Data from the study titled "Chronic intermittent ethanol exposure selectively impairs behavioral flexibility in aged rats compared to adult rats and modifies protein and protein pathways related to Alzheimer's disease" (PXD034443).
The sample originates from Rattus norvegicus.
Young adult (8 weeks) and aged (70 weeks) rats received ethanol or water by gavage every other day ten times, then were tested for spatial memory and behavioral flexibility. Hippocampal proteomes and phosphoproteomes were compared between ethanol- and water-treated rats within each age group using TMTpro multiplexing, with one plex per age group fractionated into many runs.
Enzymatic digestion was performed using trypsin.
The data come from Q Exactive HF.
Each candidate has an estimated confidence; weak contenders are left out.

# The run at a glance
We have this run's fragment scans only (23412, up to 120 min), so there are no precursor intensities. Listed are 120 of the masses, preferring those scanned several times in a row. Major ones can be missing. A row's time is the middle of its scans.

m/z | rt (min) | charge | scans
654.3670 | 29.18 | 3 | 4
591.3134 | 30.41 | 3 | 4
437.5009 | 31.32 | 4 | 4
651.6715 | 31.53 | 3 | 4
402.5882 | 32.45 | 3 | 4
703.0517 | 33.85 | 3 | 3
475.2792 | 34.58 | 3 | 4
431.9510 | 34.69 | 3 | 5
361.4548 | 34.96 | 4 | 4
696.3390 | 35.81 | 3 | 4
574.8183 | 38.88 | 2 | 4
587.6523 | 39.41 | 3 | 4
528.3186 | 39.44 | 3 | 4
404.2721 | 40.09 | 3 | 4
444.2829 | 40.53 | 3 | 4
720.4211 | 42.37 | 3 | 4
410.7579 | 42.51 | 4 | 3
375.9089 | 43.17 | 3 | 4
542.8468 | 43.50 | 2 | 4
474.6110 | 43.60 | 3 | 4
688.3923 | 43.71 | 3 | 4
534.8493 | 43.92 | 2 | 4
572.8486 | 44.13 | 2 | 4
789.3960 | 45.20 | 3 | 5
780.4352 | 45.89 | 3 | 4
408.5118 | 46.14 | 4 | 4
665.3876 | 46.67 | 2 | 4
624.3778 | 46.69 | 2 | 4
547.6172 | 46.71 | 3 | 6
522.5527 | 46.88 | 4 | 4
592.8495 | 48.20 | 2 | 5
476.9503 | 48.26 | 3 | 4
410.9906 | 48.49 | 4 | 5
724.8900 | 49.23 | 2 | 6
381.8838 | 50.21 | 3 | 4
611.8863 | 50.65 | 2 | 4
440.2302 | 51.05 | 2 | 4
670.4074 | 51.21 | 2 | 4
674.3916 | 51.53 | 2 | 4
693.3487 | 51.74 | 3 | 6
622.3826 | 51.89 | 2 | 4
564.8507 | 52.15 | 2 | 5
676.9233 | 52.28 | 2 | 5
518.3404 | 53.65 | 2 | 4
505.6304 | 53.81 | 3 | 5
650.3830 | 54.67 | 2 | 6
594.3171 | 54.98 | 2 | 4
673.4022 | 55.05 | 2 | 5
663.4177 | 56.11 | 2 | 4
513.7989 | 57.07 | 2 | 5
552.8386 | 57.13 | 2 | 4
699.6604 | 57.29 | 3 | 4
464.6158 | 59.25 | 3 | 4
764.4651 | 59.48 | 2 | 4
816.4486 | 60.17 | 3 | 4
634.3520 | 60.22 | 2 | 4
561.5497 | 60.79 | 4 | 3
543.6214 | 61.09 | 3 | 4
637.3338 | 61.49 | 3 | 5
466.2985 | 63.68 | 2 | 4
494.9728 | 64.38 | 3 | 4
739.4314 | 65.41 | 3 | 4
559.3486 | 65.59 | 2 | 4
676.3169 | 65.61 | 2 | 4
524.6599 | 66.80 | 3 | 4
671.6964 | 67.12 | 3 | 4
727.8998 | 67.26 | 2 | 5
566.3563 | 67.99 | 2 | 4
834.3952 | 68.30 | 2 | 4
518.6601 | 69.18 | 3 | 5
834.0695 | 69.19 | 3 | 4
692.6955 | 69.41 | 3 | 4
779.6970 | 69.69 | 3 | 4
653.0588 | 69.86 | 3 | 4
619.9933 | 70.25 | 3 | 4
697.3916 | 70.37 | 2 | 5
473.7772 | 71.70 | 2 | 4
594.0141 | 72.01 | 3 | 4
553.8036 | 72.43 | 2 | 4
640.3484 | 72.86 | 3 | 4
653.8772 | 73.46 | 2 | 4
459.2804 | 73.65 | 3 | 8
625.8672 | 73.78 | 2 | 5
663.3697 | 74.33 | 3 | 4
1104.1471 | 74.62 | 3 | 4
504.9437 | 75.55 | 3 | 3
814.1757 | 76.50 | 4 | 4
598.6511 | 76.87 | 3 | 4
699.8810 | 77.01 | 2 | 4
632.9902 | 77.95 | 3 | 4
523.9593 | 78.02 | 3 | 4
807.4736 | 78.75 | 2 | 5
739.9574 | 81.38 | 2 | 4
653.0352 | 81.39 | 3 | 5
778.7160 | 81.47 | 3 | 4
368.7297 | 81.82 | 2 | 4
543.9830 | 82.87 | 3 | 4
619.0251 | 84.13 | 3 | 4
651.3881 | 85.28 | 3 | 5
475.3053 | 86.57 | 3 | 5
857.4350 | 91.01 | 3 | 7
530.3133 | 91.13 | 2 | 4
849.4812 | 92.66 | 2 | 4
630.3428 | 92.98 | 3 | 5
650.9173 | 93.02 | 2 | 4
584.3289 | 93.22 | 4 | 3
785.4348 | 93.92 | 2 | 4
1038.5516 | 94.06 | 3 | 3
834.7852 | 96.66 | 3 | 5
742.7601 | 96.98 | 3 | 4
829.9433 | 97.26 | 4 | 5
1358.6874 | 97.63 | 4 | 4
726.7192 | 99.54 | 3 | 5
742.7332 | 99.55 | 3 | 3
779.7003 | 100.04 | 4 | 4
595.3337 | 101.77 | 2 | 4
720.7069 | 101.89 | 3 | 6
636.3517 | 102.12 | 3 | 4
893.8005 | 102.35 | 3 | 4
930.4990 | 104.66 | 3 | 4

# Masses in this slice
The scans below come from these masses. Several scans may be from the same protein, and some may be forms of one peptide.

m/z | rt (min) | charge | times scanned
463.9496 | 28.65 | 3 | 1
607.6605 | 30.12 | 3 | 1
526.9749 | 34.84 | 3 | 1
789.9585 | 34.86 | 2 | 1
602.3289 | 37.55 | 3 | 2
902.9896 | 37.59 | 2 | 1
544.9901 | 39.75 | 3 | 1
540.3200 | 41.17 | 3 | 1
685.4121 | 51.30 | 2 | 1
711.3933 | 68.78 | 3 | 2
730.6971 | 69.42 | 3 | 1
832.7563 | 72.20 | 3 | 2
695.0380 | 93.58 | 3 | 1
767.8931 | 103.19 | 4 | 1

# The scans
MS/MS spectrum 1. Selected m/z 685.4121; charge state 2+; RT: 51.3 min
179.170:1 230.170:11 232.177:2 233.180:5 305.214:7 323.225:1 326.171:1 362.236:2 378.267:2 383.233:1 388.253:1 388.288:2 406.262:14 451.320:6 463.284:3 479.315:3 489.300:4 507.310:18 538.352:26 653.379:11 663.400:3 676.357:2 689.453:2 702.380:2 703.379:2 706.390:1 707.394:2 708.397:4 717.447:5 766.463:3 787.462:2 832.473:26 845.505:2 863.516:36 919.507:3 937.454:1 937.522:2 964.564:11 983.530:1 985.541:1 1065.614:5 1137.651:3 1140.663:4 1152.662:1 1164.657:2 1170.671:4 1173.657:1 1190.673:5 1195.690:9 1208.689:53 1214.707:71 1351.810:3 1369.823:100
Matched peaks:
  451.320 y1 +K(+304.21)
  538.352 y2 +S
  653.379 y3 +D
  766.463 y4 +L
  863.516 y5 +P
  964.564 y6 +T
  406.262 b1 +(+304.21)-T
  507.310 b2 +T
  717.447 b4 +PL
  832.473 b5 +D
  919.507 b6 +S
  845.505 y5-H2O
  489.300 b2-H2O
  378.267 a1
  479.315 a2
  689.453 a4
  1369.823 parent
  326.171 int PLD
  305.214 intact tag
Top hit: (+304.21)-TTPLDSK(+304.21)
Reliability: very high, 99%
Alternative assignments: none in contention
Protein: Protein piccolo (Pclo, Q9JKS6)

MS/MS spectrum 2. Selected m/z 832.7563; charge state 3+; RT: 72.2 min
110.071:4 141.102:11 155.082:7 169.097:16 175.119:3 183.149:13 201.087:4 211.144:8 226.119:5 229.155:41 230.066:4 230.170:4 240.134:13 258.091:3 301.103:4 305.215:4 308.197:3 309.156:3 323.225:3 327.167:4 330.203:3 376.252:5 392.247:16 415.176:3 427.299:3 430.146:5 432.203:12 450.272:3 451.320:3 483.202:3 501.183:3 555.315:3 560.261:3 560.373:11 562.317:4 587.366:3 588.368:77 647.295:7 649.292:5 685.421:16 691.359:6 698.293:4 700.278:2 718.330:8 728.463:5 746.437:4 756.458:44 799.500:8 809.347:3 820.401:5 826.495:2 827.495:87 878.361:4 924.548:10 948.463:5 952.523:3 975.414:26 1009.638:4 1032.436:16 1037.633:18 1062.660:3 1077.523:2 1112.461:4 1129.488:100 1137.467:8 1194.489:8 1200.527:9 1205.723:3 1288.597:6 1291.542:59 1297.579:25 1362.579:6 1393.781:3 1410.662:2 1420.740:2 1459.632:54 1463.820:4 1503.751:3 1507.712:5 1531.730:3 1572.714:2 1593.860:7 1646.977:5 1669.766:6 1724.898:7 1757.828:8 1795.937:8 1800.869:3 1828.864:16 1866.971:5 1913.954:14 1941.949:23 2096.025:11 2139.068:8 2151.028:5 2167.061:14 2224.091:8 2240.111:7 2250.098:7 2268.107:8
Matched peaks:
  229.155 y2 +PL
  330.203 y3 +T
  555.315 y6 +PGA
  1420.740 y14
  376.252 b1 +(+304.21)-A
  562.317 b3 +GE
  691.359 b4 +E
  820.401 b5 +E
  948.463 b6 +Q
  1288.597 b9 +QPD
  1531.730 b11 +SR
  1757.828 b13 +PE
  1828.864 b14 +A
  1941.949 b15 +L
  2096.025 b17 +PG
  2167.061 b18 +A
  2268.107 b19 +T
  211.144 y2-H2O
  2250.098 b19-H2O
  1800.869 a14
  1913.954 a15
  2139.068 a18
  2240.111 a19
  305.215 intact tag
Top hit: (+304.21)-AGEEEQQPDSRPEALPGATPL
Reliability: very high, 99%
Alternative assignments: none in contention
Protein: Protein piccolo (Pclo, Q9JKS6)

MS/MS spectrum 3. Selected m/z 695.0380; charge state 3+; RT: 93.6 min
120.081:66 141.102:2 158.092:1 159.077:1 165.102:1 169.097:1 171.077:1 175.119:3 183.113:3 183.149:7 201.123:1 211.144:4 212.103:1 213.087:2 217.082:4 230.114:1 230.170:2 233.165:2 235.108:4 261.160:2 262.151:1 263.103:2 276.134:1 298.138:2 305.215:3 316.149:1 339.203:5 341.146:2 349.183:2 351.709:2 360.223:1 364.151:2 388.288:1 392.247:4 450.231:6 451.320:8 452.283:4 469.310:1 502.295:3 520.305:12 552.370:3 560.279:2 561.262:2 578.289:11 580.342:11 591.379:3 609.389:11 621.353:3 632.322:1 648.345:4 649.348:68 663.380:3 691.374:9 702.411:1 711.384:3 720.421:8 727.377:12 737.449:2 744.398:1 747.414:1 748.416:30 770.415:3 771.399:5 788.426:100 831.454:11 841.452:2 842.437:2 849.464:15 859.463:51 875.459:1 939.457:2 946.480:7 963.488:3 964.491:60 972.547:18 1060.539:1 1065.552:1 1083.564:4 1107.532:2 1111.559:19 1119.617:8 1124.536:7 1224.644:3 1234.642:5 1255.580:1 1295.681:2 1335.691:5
Matched peaks:
  175.119 y1 +R
  262.151 y2 +S
  349.183 y3 +S
  450.231 y4 +T
  578.289 y5 +Q
  691.374 y6 +L
  788.426 y7 +P
  859.463 y8 +A
  972.547 y9 +L
  1119.617 y10 +F
  1234.642 y11 +D
  1335.691 y12 +T
  392.247 b1 +(+304.21)-S
  520.305 b2 +Q
  649.348 b3 +E
  748.416 b4 +V
  849.464 b5 +T
  964.491 b6 +D
  1111.559 b7 +F
  1224.644 b8 +L
  1295.681 b9 +A
  158.092 y1-NH3
  560.279 y5-H2O
  561.262 y5-NH3
  770.415 y7-H2O
  771.399 y7-NH3
  841.452 y8-H2O
  842.437 y8-NH3
  502.295 b2-H2O
  632.322 b3-NH3
  831.454 b5-H2O
  946.480 b6-H2O
  621.353 a3
  720.421 a4
  1083.564 a7
  141.102 int AP-CO
  169.097 int AP
  183.113 int VT-H2O
  183.149 int PL-CO
  201.123 int VT
  211.144 int PL
  212.103 int QT-H2O
  217.082 int TD
  230.114 int QT
  233.165 int FL-CO
  235.108 int DF-CO
  261.160 int FL
  263.103 int DF
  298.138 int VTD-H2O
  316.149 int VTD
  339.203 int PLQ
  364.151 int TDF
  120.081 Imm-F
  305.215 intact tag
Top hit: (+304.21)-SQEVTDFLAPLQTSSR
Reliability: very high, 99%
Alternative assignments: none in contention
Protein: Protein piccolo (Pclo, Q9JKS6)

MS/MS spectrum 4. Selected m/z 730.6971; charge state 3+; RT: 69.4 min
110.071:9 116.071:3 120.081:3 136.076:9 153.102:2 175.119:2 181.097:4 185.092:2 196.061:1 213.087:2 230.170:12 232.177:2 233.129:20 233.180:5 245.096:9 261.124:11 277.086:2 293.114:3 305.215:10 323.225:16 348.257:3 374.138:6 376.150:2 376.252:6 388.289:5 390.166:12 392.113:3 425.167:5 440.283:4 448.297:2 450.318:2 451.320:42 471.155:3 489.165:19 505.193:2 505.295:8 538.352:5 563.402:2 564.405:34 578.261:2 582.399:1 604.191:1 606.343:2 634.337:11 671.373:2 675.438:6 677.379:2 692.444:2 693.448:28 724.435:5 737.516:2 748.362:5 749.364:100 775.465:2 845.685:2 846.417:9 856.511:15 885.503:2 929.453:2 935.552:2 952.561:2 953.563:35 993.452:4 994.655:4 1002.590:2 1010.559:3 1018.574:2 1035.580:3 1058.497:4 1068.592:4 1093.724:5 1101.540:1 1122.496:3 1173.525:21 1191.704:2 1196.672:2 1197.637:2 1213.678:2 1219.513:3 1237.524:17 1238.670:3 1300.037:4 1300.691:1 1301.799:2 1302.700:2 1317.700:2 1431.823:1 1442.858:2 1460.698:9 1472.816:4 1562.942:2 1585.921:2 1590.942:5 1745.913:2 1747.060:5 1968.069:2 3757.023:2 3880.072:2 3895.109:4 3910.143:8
Matched peaks:
  451.320 y1 +K(+304.21)
  564.405 y2 +L
  693.448 y3 +E
  856.511 y4 +Y
  953.563 y5 +P
  1068.592 y6 +D
  1197.637 y7 +E
  376.252 b1 +(+304.21)-A
  505.295 b2 +E
  634.337 b3 +E
  749.364 b4 +D
  846.417 b5 +P
  993.452 b6 +M(+15.99)
  1122.496 b7 +E
  1237.524 b8 +D
  675.438 y3-H2O
  935.552 y5-H2O
  929.453 b6-CH4SO
  1058.497 b7-CH4SO
  1173.525 b8-CH4SO
  1219.513 b8-H2O
  348.257 a1
  606.343 a3
  185.092 int DP-CO
  213.087 int DP
  233.129 int PY-CO
  245.096 int PM(+15.99)
  261.124 int PY
  277.086 int M(+15.99)E
  293.114 int YE
  374.138 int PM(+15.99)E
  376.150 int DPY
  390.166 int PYE
  392.113 int M(+15.99)ED
  489.165 int EDPM(+15.99)
  505.193 int EDPY
  136.076 Imm-Y
  305.215 intact tag
Top hit: (+304.21)-AEEDPM(+15.99)EDPYELK(+304.21)
Reliability: very high, 99%
Alternative assignments: none in contention
Protein: a variant or close relative of Protein piccolo (Pclo, Q9JKS6)

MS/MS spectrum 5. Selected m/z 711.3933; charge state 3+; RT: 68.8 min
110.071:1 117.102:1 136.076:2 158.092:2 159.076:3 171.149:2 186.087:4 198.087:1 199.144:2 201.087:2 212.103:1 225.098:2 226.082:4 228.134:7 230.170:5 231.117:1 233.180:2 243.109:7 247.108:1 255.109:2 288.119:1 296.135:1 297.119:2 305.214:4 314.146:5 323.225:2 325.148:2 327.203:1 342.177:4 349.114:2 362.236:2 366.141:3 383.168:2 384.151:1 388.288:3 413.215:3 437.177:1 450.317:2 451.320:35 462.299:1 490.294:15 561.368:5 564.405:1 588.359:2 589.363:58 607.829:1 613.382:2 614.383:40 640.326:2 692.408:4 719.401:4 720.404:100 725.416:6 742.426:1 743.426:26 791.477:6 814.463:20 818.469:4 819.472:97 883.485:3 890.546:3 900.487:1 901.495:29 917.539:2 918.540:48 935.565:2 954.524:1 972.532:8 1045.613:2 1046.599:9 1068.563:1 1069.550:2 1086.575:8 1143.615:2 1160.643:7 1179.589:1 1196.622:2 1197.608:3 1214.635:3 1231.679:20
Matched peaks:
  451.320 y1 +K(+304.21)
  614.383 y2 +Y
  743.426 y3 +E
  814.463 y4 +A
  901.495 y5 +S
  972.532 y6 +A
  1086.575 y7 +N
  1214.635 y8 +Q
  362.236 b1 +(+304.21)-G
  490.294 b2 +Q
  589.363 b3 +V
  720.404 b4 +M
  819.472 b5 +V
  918.540 b6 +V
  1046.599 b7 +Q
  1160.643 b8 +N
  1231.679 b9 +A
  725.416 y3-H2O
  883.485 y5-H2O
  954.524 y6-H2O
  1068.563 y7-H2O
  1069.550 y7-NH3
  1196.622 y8-H2O
  1197.608 y8-NH3
  1143.615 b8-NH3
  462.299 a2
  561.368 a3
  692.408 a4
  791.477 a5
  890.546 a6
  158.092 int NA-CO
  159.076 int AS
  171.149 int VV-CO
  186.087 int NA
  199.144 int VV
  201.087 int AE
  228.134 int QV
  231.117 int VM
  243.109 int QN
  288.119 int SAE
  314.146 int QNA
  327.203 int VVQ
  342.177 int VQN
  413.215 int VQNA
  136.076 Imm-Y
  305.214 intact tag
Top hit: (+304.21)-GQVMVVQNASAEYK(+304.21)
Reliability: very high, 99%
Alternative assignments: none in contention
Protein: Protein piccolo (Pclo, Q9JKS6)

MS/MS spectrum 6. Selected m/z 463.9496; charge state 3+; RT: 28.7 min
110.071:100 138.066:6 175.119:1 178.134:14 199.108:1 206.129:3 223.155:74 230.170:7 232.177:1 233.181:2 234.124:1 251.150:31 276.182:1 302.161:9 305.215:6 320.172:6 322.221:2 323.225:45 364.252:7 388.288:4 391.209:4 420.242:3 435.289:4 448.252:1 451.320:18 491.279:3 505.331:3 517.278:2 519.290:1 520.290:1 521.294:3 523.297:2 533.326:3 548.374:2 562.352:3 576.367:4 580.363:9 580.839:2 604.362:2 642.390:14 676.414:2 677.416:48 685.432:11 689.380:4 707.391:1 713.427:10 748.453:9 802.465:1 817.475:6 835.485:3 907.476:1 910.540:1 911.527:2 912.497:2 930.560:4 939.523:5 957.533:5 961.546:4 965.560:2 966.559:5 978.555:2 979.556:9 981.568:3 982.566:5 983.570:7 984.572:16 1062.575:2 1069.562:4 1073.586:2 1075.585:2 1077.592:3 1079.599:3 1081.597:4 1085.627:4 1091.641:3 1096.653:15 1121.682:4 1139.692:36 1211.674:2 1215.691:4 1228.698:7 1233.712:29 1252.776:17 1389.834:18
Matched peaks:
  451.320 y1 +K(+304.21)
  580.363 y2 +E
  677.416 y3 +P
  748.453 y4 +A
  835.485 y5 +S
  642.390 b3 +(+304.21)-HIS
  713.427 b4 +A
  939.523 b6 +PE
  562.352 y2-H2O
  817.475 y5-H2O
  930.560 y6-H2O
  685.432 a4
  911.527 a6
  1389.834 parent
  110.071 Imm-H
  305.215 intact tag
Top hit: (+304.21)-HISAPEK(+304.21)
Reliability: very high, 98%
Alternative assignments: none in contention
Protein: Protein piccolo (Pclo, Q9JKS6)

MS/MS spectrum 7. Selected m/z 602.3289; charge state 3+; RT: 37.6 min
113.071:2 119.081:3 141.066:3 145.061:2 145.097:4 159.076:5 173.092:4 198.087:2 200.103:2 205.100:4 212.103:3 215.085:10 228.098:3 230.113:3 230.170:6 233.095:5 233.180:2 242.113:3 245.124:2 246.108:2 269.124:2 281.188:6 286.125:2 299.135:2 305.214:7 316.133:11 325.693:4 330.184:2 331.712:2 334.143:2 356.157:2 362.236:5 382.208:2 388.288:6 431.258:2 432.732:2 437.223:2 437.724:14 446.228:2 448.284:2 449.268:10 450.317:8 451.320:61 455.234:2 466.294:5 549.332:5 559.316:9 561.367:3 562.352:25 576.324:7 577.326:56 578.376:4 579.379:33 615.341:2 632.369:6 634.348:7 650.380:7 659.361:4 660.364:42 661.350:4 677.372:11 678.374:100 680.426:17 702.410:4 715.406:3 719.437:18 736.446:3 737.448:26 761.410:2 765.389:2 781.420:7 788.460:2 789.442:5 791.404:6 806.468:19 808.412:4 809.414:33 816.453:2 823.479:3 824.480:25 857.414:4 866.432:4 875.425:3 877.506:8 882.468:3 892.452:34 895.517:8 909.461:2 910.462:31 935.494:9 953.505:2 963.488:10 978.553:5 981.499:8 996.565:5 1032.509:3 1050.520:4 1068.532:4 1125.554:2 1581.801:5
Matched peaks:
  451.320 y1 +K(+304.21)
  579.379 y2 +Q
  680.426 y3 +T
  737.448 y4 +G
  824.480 y5 +S
  895.517 y6 +A
  996.565 y7 +T
  362.236 b1 +(+304.21)-G
  449.268 b2 +S
  577.326 b3 +Q
  678.374 b4 +T
  809.414 b5 +M
  910.462 b6 +T
  981.499 b7 +A
  1068.532 b8 +S
  1125.554 b9 +G
  561.367 y2-H2O
  562.352 y2-NH3
  331.712 y3-H2O 2+
  719.437 y4-H2O
  806.468 y5-H2O
  877.506 y6-H2O
  978.553 y7-H2O
  431.258 b2-H2O
  559.316 b3-H2O
  660.364 b4-H2O
  661.350 b4-NH3
  791.404 b5-H2O
  892.452 b6-H2O
  963.488 b7-H2O
  1050.520 b8-H2O
  549.332 a3
  650.380 a4
  781.420 a5
  882.468 a6
  953.505 a7
  141.066 int AS-H2O
  145.061 int SG
  145.097 int TA-CO
  159.076 int AS
  173.092 int TA
  205.100 int TM-CO
  212.103 int QT-H2O
  215.085 int TM-H2O
  228.098 int SGT-H2O
  230.113 int QT
  233.095 int TM
  246.108 int SGT
  316.133 int TMT-H2O
  334.143 int TMT
  305.214 intact tag
Top hit: (+304.21)-GSQTMTASGTQK(+304.21)
Reliability: very high, 99%
Alternative assignments: none in contention
Protein: Protein piccolo (Pclo, Q9JKS6)

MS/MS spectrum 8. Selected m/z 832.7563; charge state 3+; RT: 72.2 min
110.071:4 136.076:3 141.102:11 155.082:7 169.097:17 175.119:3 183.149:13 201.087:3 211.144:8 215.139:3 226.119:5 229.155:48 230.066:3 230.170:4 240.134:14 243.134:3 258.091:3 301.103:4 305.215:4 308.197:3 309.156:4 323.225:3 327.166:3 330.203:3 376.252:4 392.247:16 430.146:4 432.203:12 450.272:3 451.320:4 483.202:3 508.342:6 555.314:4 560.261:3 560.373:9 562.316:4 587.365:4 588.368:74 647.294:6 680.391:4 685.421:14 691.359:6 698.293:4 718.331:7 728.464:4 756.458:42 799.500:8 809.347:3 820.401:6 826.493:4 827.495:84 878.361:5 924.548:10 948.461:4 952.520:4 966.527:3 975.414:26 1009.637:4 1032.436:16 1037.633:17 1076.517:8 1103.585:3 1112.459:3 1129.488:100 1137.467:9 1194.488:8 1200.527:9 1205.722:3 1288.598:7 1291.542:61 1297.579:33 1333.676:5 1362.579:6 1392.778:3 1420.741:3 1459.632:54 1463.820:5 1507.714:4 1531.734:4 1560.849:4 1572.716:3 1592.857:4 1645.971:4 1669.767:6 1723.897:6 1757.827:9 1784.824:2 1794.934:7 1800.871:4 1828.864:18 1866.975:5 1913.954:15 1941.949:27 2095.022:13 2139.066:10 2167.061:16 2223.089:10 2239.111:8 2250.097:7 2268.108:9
The same precursor as scan 2 and at about the same time. The peaks in common include scan 2's b14, b15, b18, b19, y2, y3, y6 and y14.
Matched peaks:
  229.155 y2 +PL
  330.203 y3 +T
  555.314 y6 +PGA
  1420.741 y14
  376.252 b1 +(+304.21)-A
  562.316 b3 +GE
  691.359 b4 +E
  820.401 b5 +E
  948.461 b6 +Q
  1076.517 b7 +Q
  1288.598 b9 +PD
  1531.734 b11 +SR
  1757.827 b13 +PE
  1828.864 b14 +A
  1941.949 b15 +L
  2167.061 b18 +PGA
  2268.108 b19 +T
  211.144 y2-H2O
  2250.097 b19-H2O
  1800.871 a14
  1913.954 a15
  2139.066 a18
  305.215 intact tag
Top hit: (+304.21)-AGEEEQQPDSRPEALPGATPL
Reliability: very high, 99%
Alternative assignments: none in contention
Protein: Protein piccolo (Pclo, Q9JKS6)

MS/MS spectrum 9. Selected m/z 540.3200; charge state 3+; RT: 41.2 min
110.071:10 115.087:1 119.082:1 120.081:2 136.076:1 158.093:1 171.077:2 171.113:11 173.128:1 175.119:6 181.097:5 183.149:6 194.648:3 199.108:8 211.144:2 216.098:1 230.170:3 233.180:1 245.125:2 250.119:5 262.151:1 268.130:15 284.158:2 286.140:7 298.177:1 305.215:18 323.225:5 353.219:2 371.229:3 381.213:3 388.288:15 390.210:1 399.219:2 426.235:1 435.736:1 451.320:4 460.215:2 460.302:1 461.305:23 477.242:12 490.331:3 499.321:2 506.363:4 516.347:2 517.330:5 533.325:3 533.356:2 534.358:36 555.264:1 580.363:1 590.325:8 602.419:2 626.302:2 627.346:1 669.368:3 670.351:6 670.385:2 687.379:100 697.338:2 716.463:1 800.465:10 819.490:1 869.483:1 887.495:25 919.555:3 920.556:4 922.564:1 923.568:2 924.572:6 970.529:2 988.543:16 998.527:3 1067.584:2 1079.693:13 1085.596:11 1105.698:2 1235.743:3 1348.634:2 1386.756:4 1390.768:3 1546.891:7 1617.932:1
Matched peaks:
  175.119 y1 +R
  262.151 y2 +S
  390.210 y3 +Q
  477.242 y4 +S
  590.325 y5 +I
  687.379 y6 +P
  800.465 y7 +L
  887.495 y8 +S
  988.543 y9 +T
  1085.596 y10 +P
  534.358 b2 +TK(+304.21)
  819.490 b5 +PTS
  158.093 y1-NH3
  245.125 y2-NH3
  460.215 y4-NH3
  669.368 y6-H2O
  670.351 y6-NH3
  869.483 y8-H2O
  435.736 y8-NH3 2+
  970.529 y9-H2O
  1067.584 y10-H2O
  516.347 b2-H2O
  517.330 b2-NH3
  506.363 a2
  171.113 int PT-CO
  181.097 int PT-H2O
  183.149 int LP-CO
  199.108 int PT
  211.144 int LP
  216.098 int SQ
  268.130 int PTS-H2O
  286.140 int PTS
  298.177 int SLP
  426.235 int PISQ
  305.215 intact tag
Top hit: TK(+304.21)PTSLPISQSR
Reliability: very high, 99%
Alternative assignments: none in contention
Protein: Protein piccolo (Pclo, Q9JKS6)

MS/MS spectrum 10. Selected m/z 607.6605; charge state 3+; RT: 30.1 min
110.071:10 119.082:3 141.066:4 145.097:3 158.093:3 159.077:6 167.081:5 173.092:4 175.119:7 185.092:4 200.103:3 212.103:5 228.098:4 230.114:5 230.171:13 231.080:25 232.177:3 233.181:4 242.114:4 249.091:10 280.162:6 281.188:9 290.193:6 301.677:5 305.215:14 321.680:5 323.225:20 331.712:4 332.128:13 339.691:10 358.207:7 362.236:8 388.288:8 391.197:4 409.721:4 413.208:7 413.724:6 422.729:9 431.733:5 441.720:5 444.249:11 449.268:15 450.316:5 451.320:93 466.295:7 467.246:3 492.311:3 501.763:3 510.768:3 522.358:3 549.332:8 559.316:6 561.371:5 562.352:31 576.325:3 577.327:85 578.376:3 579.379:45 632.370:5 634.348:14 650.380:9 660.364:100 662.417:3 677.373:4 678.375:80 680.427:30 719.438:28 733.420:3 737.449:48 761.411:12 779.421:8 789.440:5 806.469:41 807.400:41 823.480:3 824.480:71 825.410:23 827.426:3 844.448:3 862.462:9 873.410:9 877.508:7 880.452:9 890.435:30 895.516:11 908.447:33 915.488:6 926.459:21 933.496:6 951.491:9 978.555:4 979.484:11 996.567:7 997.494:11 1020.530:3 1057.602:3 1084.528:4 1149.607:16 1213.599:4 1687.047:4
Compared with scan 7, the neutral mass is about 15.99 Da heavier. Shared peaks include scan 7's b4, y1, y2, y3, y4, y5, y6 and y7. Shifted by that mass: that scan's b5 to 825.410, b6 to 926.459, b7 to 997.494, b8 to 1084.528.
Matched peaks:
  451.320 y1 +K(+304.21)
  579.379 y2 +Q
  290.193 y2 2+
  680.427 y3 +T
  737.449 y4 +G
  824.480 y5 +S
  895.516 y6 +A
  996.567 y7 +T
  362.236 b1 +(+304.21)-G
  449.268 b2 +S
  577.327 b3 +Q
  678.375 b4 +T
  825.410 b5 +M(+15.99)
  926.459 b6 +T
  997.494 b7 +A
  1084.528 b8 +S
  561.371 y2-H2O
  562.352 y2-NH3
  662.417 y3-H2O
  331.712 y3-H2O 2+
  719.438 y4-H2O
  806.469 y5-H2O
  877.508 y6-H2O
  978.555 y7-H2O
  559.316 b3-H2O
  660.364 b4-H2O
  761.411 b5-CH4SO
  807.400 b5-H2O
  862.462 b6-CH4SO
  908.447 b6-H2O
  933.496 b7-CH4SO
  979.484 b7-H2O
  1020.530 b8-CH4SO
  549.332 a3
  650.380 a4
  141.066 int AS-H2O
  145.097 int TA-CO
  159.077 int AS
  173.092 int TA
  212.103 int QT-H2O
  230.114 int QT
  231.080 int TM(+15.99)-H2O
  249.091 int TM(+15.99)
  305.215 intact tag
Top hit: (+304.21)-GSQTM(+15.99)TASGTQK(+304.21)
Reliability: very high, 99%
Alternative assignments: none in contention
Protein: Protein piccolo (Pclo, Q9JKS6)

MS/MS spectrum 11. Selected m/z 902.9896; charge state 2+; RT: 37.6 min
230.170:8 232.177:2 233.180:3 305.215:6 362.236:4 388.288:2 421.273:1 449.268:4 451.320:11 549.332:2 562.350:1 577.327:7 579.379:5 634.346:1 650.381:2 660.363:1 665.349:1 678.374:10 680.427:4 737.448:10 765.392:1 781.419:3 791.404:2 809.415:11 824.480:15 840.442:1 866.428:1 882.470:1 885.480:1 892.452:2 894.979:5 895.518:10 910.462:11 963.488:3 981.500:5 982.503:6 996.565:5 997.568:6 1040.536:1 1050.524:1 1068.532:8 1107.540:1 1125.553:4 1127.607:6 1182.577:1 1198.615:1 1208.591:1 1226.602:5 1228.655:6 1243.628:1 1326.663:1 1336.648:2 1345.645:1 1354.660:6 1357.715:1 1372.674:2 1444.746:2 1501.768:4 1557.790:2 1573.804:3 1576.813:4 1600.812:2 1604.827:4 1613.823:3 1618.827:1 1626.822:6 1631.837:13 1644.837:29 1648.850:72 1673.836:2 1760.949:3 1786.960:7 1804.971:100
Same neutral mass as scan 7, at another charge and at about the same time. Shared peaks include scan 7's b9, y1, y2, y3, y4, y5, y6 and y7.
Matched peaks:
  451.320 y1 +K(+304.21)
  579.379 y2 +Q
  680.427 y3 +T
  737.448 y4 +G
  824.480 y5 +S
  895.518 y6 +A
  996.565 y7 +T
  1127.607 y8 +M
  1228.655 y9 +T
  362.236 b1 +(+304.21)-G
  449.268 b2 +S
  577.327 b3 +Q
  678.374 b4 +T
  809.415 b5 +M
  910.462 b6 +T
  981.500 b7 +A
  1068.532 b8 +S
  1125.553 b9 +G
  1226.602 b10 +T
  1354.660 b11 +Q
  562.350 y2-NH3
  660.363 b4-H2O
  791.404 b5-H2O
  892.452 b6-H2O
  963.488 b7-H2O
  1050.524 b8-H2O
  1107.540 b9-H2O
  1208.591 b10-H2O
  1336.648 b11-H2O
  421.273 a2
  549.332 a3
  650.381 a4
  781.419 a5
  882.470 a6
  1040.536 a8
  1326.663 a11
  1804.971 parent
  305.215 intact tag
  982.503 b7 iso1
  997.568 y7 iso1
Top hit: (+304.21)-GSQTMTASGTQK(+304.21)
Reliability: very high, 99%
Alternative assignments: none in contention
Protein: Protein piccolo (Pclo, Q9JKS6)

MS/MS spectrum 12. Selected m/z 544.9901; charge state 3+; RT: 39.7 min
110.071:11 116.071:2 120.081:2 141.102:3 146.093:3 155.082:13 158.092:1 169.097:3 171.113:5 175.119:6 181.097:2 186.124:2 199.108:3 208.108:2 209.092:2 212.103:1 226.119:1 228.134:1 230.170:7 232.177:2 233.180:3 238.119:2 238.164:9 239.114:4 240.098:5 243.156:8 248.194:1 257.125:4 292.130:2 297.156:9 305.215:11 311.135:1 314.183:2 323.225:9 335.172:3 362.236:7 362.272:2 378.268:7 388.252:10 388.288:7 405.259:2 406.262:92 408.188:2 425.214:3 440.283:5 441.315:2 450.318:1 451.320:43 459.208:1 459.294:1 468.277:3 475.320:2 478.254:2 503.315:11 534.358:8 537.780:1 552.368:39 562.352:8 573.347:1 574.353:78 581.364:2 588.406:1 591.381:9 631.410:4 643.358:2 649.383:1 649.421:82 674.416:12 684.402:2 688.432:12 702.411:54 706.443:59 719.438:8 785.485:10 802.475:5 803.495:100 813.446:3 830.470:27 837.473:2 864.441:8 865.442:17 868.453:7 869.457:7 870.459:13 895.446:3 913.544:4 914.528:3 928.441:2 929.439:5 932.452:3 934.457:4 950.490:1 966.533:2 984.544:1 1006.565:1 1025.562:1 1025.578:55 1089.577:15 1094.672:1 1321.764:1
Matched peaks:
  451.320 y1 +K(+304.21)
  552.368 y2 +T
  649.421 y3 +P
  706.443 y4 +G
  803.495 y5 +P
  406.262 b1 +(+304.21)-T
  503.315 b2 +P
  574.353 b3 +A
  702.411 b4 +Q
  830.470 b5 +Q
  984.544 b7 +PG
  534.358 y2-H2O
  631.410 y3-H2O
  688.432 y4-H2O
  785.485 y5-H2O
  913.544 y6-H2O
  914.528 y6-NH3
  684.402 b4-H2O
  813.446 b5-NH3
  966.533 b7-H2O
  378.268 a1
  475.320 a2
  674.416 a4
  802.475 a5
  141.102 int PA-CO
  155.082 int PG
  169.097 int PA
  171.113 int PT-CO
  181.097 int PT-H2O
  199.108 int PT
  226.119 int QP
  257.125 int QQ
  297.156 int PAQ
  425.214 int PAQQ
  305.215 intact tag
Top hit: (+304.21)-TPAQQPGPTK(+304.21)
Reliability: very high, 99%
Alternative assignments: none in contention
Protein: Protein piccolo (Pclo, Q9JKS6)

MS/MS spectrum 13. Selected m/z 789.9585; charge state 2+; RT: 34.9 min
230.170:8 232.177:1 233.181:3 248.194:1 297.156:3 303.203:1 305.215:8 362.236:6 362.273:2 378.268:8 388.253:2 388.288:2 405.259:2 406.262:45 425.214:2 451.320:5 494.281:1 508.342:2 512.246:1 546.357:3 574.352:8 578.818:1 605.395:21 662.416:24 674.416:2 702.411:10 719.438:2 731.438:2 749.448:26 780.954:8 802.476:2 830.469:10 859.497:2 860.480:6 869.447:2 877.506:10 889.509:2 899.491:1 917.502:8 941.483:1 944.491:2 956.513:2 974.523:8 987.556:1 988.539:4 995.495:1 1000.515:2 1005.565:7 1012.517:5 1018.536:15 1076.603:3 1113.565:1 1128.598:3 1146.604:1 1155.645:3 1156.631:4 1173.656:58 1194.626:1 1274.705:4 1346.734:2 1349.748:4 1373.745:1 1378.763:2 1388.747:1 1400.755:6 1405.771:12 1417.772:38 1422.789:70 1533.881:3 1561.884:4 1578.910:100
Matched peaks:
  451.320 y1 +K(+304.21)
  508.342 y2 +G
  605.395 y3 +P
  662.416 y4 +G
  749.448 y5 +S
  877.506 y6 +Q
  1005.565 y7 +Q
  1076.603 y8 +A
  1173.656 y9 +P
  406.262 b1 +(+304.21)-T
  574.352 b3 +PA
  702.411 b4 +Q
  830.469 b5 +Q
  917.502 b6 +S
  974.523 b7 +G
  1128.598 b9 +PG
  731.438 y5-H2O
  859.497 y6-H2O
  860.480 y6-NH3
  987.556 y7-H2O
  988.539 y7-NH3
  494.281 y7-H2O 2+
  1155.645 y9-H2O
  1156.631 y9-NH3
  578.818 y9-NH3 2+
  899.491 b6-H2O
  956.513 b7-H2O
  378.268 a1
  546.357 a3
  674.416 a4
  802.476 a5
  889.509 a6
  780.954 parent-H2O 2+
  1578.910 parent
  297.156 int PAQ
  425.214 int PAQQ
  512.246 int PAQQS
  305.215 intact tag
Top hit: (+304.21)-TPAQQSGPGK(+304.21)
Reliability: very high, 99%
Alternative assignments: none in contention
Protein: Protein piccolo (Pclo, Q9JKS6)

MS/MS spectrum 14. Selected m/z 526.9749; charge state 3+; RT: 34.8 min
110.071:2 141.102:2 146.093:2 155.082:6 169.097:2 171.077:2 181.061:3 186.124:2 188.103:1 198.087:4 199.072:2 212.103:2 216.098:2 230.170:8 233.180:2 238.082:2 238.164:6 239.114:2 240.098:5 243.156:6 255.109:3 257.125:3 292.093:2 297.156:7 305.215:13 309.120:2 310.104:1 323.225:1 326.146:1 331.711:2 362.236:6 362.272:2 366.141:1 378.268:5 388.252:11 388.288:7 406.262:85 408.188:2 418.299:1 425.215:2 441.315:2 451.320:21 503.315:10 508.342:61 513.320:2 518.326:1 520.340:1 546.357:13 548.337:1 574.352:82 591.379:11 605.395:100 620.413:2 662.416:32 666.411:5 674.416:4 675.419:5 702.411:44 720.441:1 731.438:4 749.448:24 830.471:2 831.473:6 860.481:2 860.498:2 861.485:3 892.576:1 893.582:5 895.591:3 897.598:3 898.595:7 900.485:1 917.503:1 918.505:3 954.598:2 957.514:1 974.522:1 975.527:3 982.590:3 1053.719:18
Same neutral mass as scan 13, at another charge and at about the same time. The peaks in common include that scan's b5, b6, b7, y1, y2, y3, y4 and y5.
Matched peaks:
  451.320 y1 +K(+304.21)
  508.342 y2 +G
  605.395 y3 +P
  662.416 y4 +G
  331.711 y4 2+
  749.448 y5 +S
  406.262 b1 +(+304.21)-T
  503.315 b2 +P
  574.352 b3 +A
  702.411 b4 +Q
  830.471 b5 +Q
  917.503 b6 +S
  974.522 b7 +G
  731.438 y5-H2O
  860.481 y6-NH3
  378.268 a1
  546.357 a3
  674.416 a4
  141.102 int PA-CO
  155.082 int GP
  169.097 int PA
  188.103 int QS-CO
  198.087 int QS-H2O
  212.103 int GPG
  216.098 int QS
  257.125 int QQ
  297.156 int PAQ
  425.215 int PAQQ
  305.215 intact tag
Top hit: (+304.21)-TPAQQSGPGK(+304.21)
Reliability: very high, 99%
Alternative assignments: none in contention
Protein: Protein piccolo (Pclo, Q9JKS6)

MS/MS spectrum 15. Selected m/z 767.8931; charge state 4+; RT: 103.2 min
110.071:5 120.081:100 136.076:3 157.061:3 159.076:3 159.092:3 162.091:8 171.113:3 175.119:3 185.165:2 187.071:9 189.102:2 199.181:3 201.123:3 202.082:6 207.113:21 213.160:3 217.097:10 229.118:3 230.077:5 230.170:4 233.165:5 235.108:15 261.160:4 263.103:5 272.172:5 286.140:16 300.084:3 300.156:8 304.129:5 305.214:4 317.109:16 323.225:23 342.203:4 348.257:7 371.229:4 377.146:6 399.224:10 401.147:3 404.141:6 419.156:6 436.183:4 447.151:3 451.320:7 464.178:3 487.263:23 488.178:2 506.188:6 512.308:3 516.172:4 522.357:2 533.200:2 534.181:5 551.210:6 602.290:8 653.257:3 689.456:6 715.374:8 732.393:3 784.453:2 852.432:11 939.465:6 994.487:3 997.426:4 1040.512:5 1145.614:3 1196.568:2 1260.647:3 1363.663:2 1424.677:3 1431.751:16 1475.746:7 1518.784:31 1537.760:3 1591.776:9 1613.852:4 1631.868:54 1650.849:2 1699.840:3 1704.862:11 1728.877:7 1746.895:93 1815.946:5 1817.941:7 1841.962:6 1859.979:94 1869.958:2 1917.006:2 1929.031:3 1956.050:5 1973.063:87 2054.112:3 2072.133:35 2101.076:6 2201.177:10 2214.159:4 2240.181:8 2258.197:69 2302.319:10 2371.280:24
Matched peaks:
  175.119 y1 +R
  272.172 y2 +P
  487.263 y4 +NT
  602.290 y5 +D
  715.374 y6 +L
  852.432 y7 +H
  939.465 y8 +S
  1040.512 y9 +T
  2214.159 y20
  1196.568 y11-H2O
  1424.677 y13-H2O
  1537.760 y14-H2O
  1650.849 y15-H2O
  110.071 Imm-H
  120.081 Imm-F
  305.214 intact tag
Top hit: (+304.21)-FSSNDFLGEVLIDLSSTSHLDNTPR
Reliability: high, 90%
Alternative assignments: none in contention
Protein: Protein piccolo (Pclo, Q9JKS6)

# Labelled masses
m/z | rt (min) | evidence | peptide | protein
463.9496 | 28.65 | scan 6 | (+304.21)-HISAPEK(+304.21) | Pclo
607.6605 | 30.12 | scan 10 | (+304.21)-GSQTM(+15.99)TASGTQK(+304.21) | Pclo
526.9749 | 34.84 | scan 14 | (+304.21)-TPAQQSGPGK(+304.21) | Pclo
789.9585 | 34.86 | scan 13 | (+304.21)-TPAQQSGPGK(+304.21) | Pclo
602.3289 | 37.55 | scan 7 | (+304.21)-GSQTMTASGTQK(+304.21) | Pclo
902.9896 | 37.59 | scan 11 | (+304.21)-GSQTMTASGTQK(+304.21) | Pclo
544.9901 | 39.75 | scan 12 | (+304.21)-TPAQQPGPTK(+304.21) | Pclo
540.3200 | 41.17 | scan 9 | TK(+304.21)PTSLPISQSR | Pclo
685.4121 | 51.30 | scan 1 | (+304.21)-TTPLDSK(+304.21) | Pclo
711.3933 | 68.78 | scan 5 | (+304.21)-GQVMVVQNASAEYK(+304.21) | Pclo
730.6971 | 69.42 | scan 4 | (+304.21)-AEEDPM(+15.99)EDPYELK(+304.21) | a variant or close relative of Pclo
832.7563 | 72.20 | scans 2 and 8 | (+304.21)-AGEEEQQPDSRPEALPGATPL | Pclo
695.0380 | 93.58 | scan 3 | (+304.21)-SQEVTDFLAPLQTSSR | Pclo
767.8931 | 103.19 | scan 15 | (+304.21)-FSSNDFLGEVLIDLSSTSHLDNTPR | Pclo

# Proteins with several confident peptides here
- Scans 1, 2, 3, 4, 5, 6, 7, 8, 9, 10, 11, 12, 13, 14 and 15: 11 peptides of Protein piccolo (Pclo, Q9JKS6) or of its close relatives.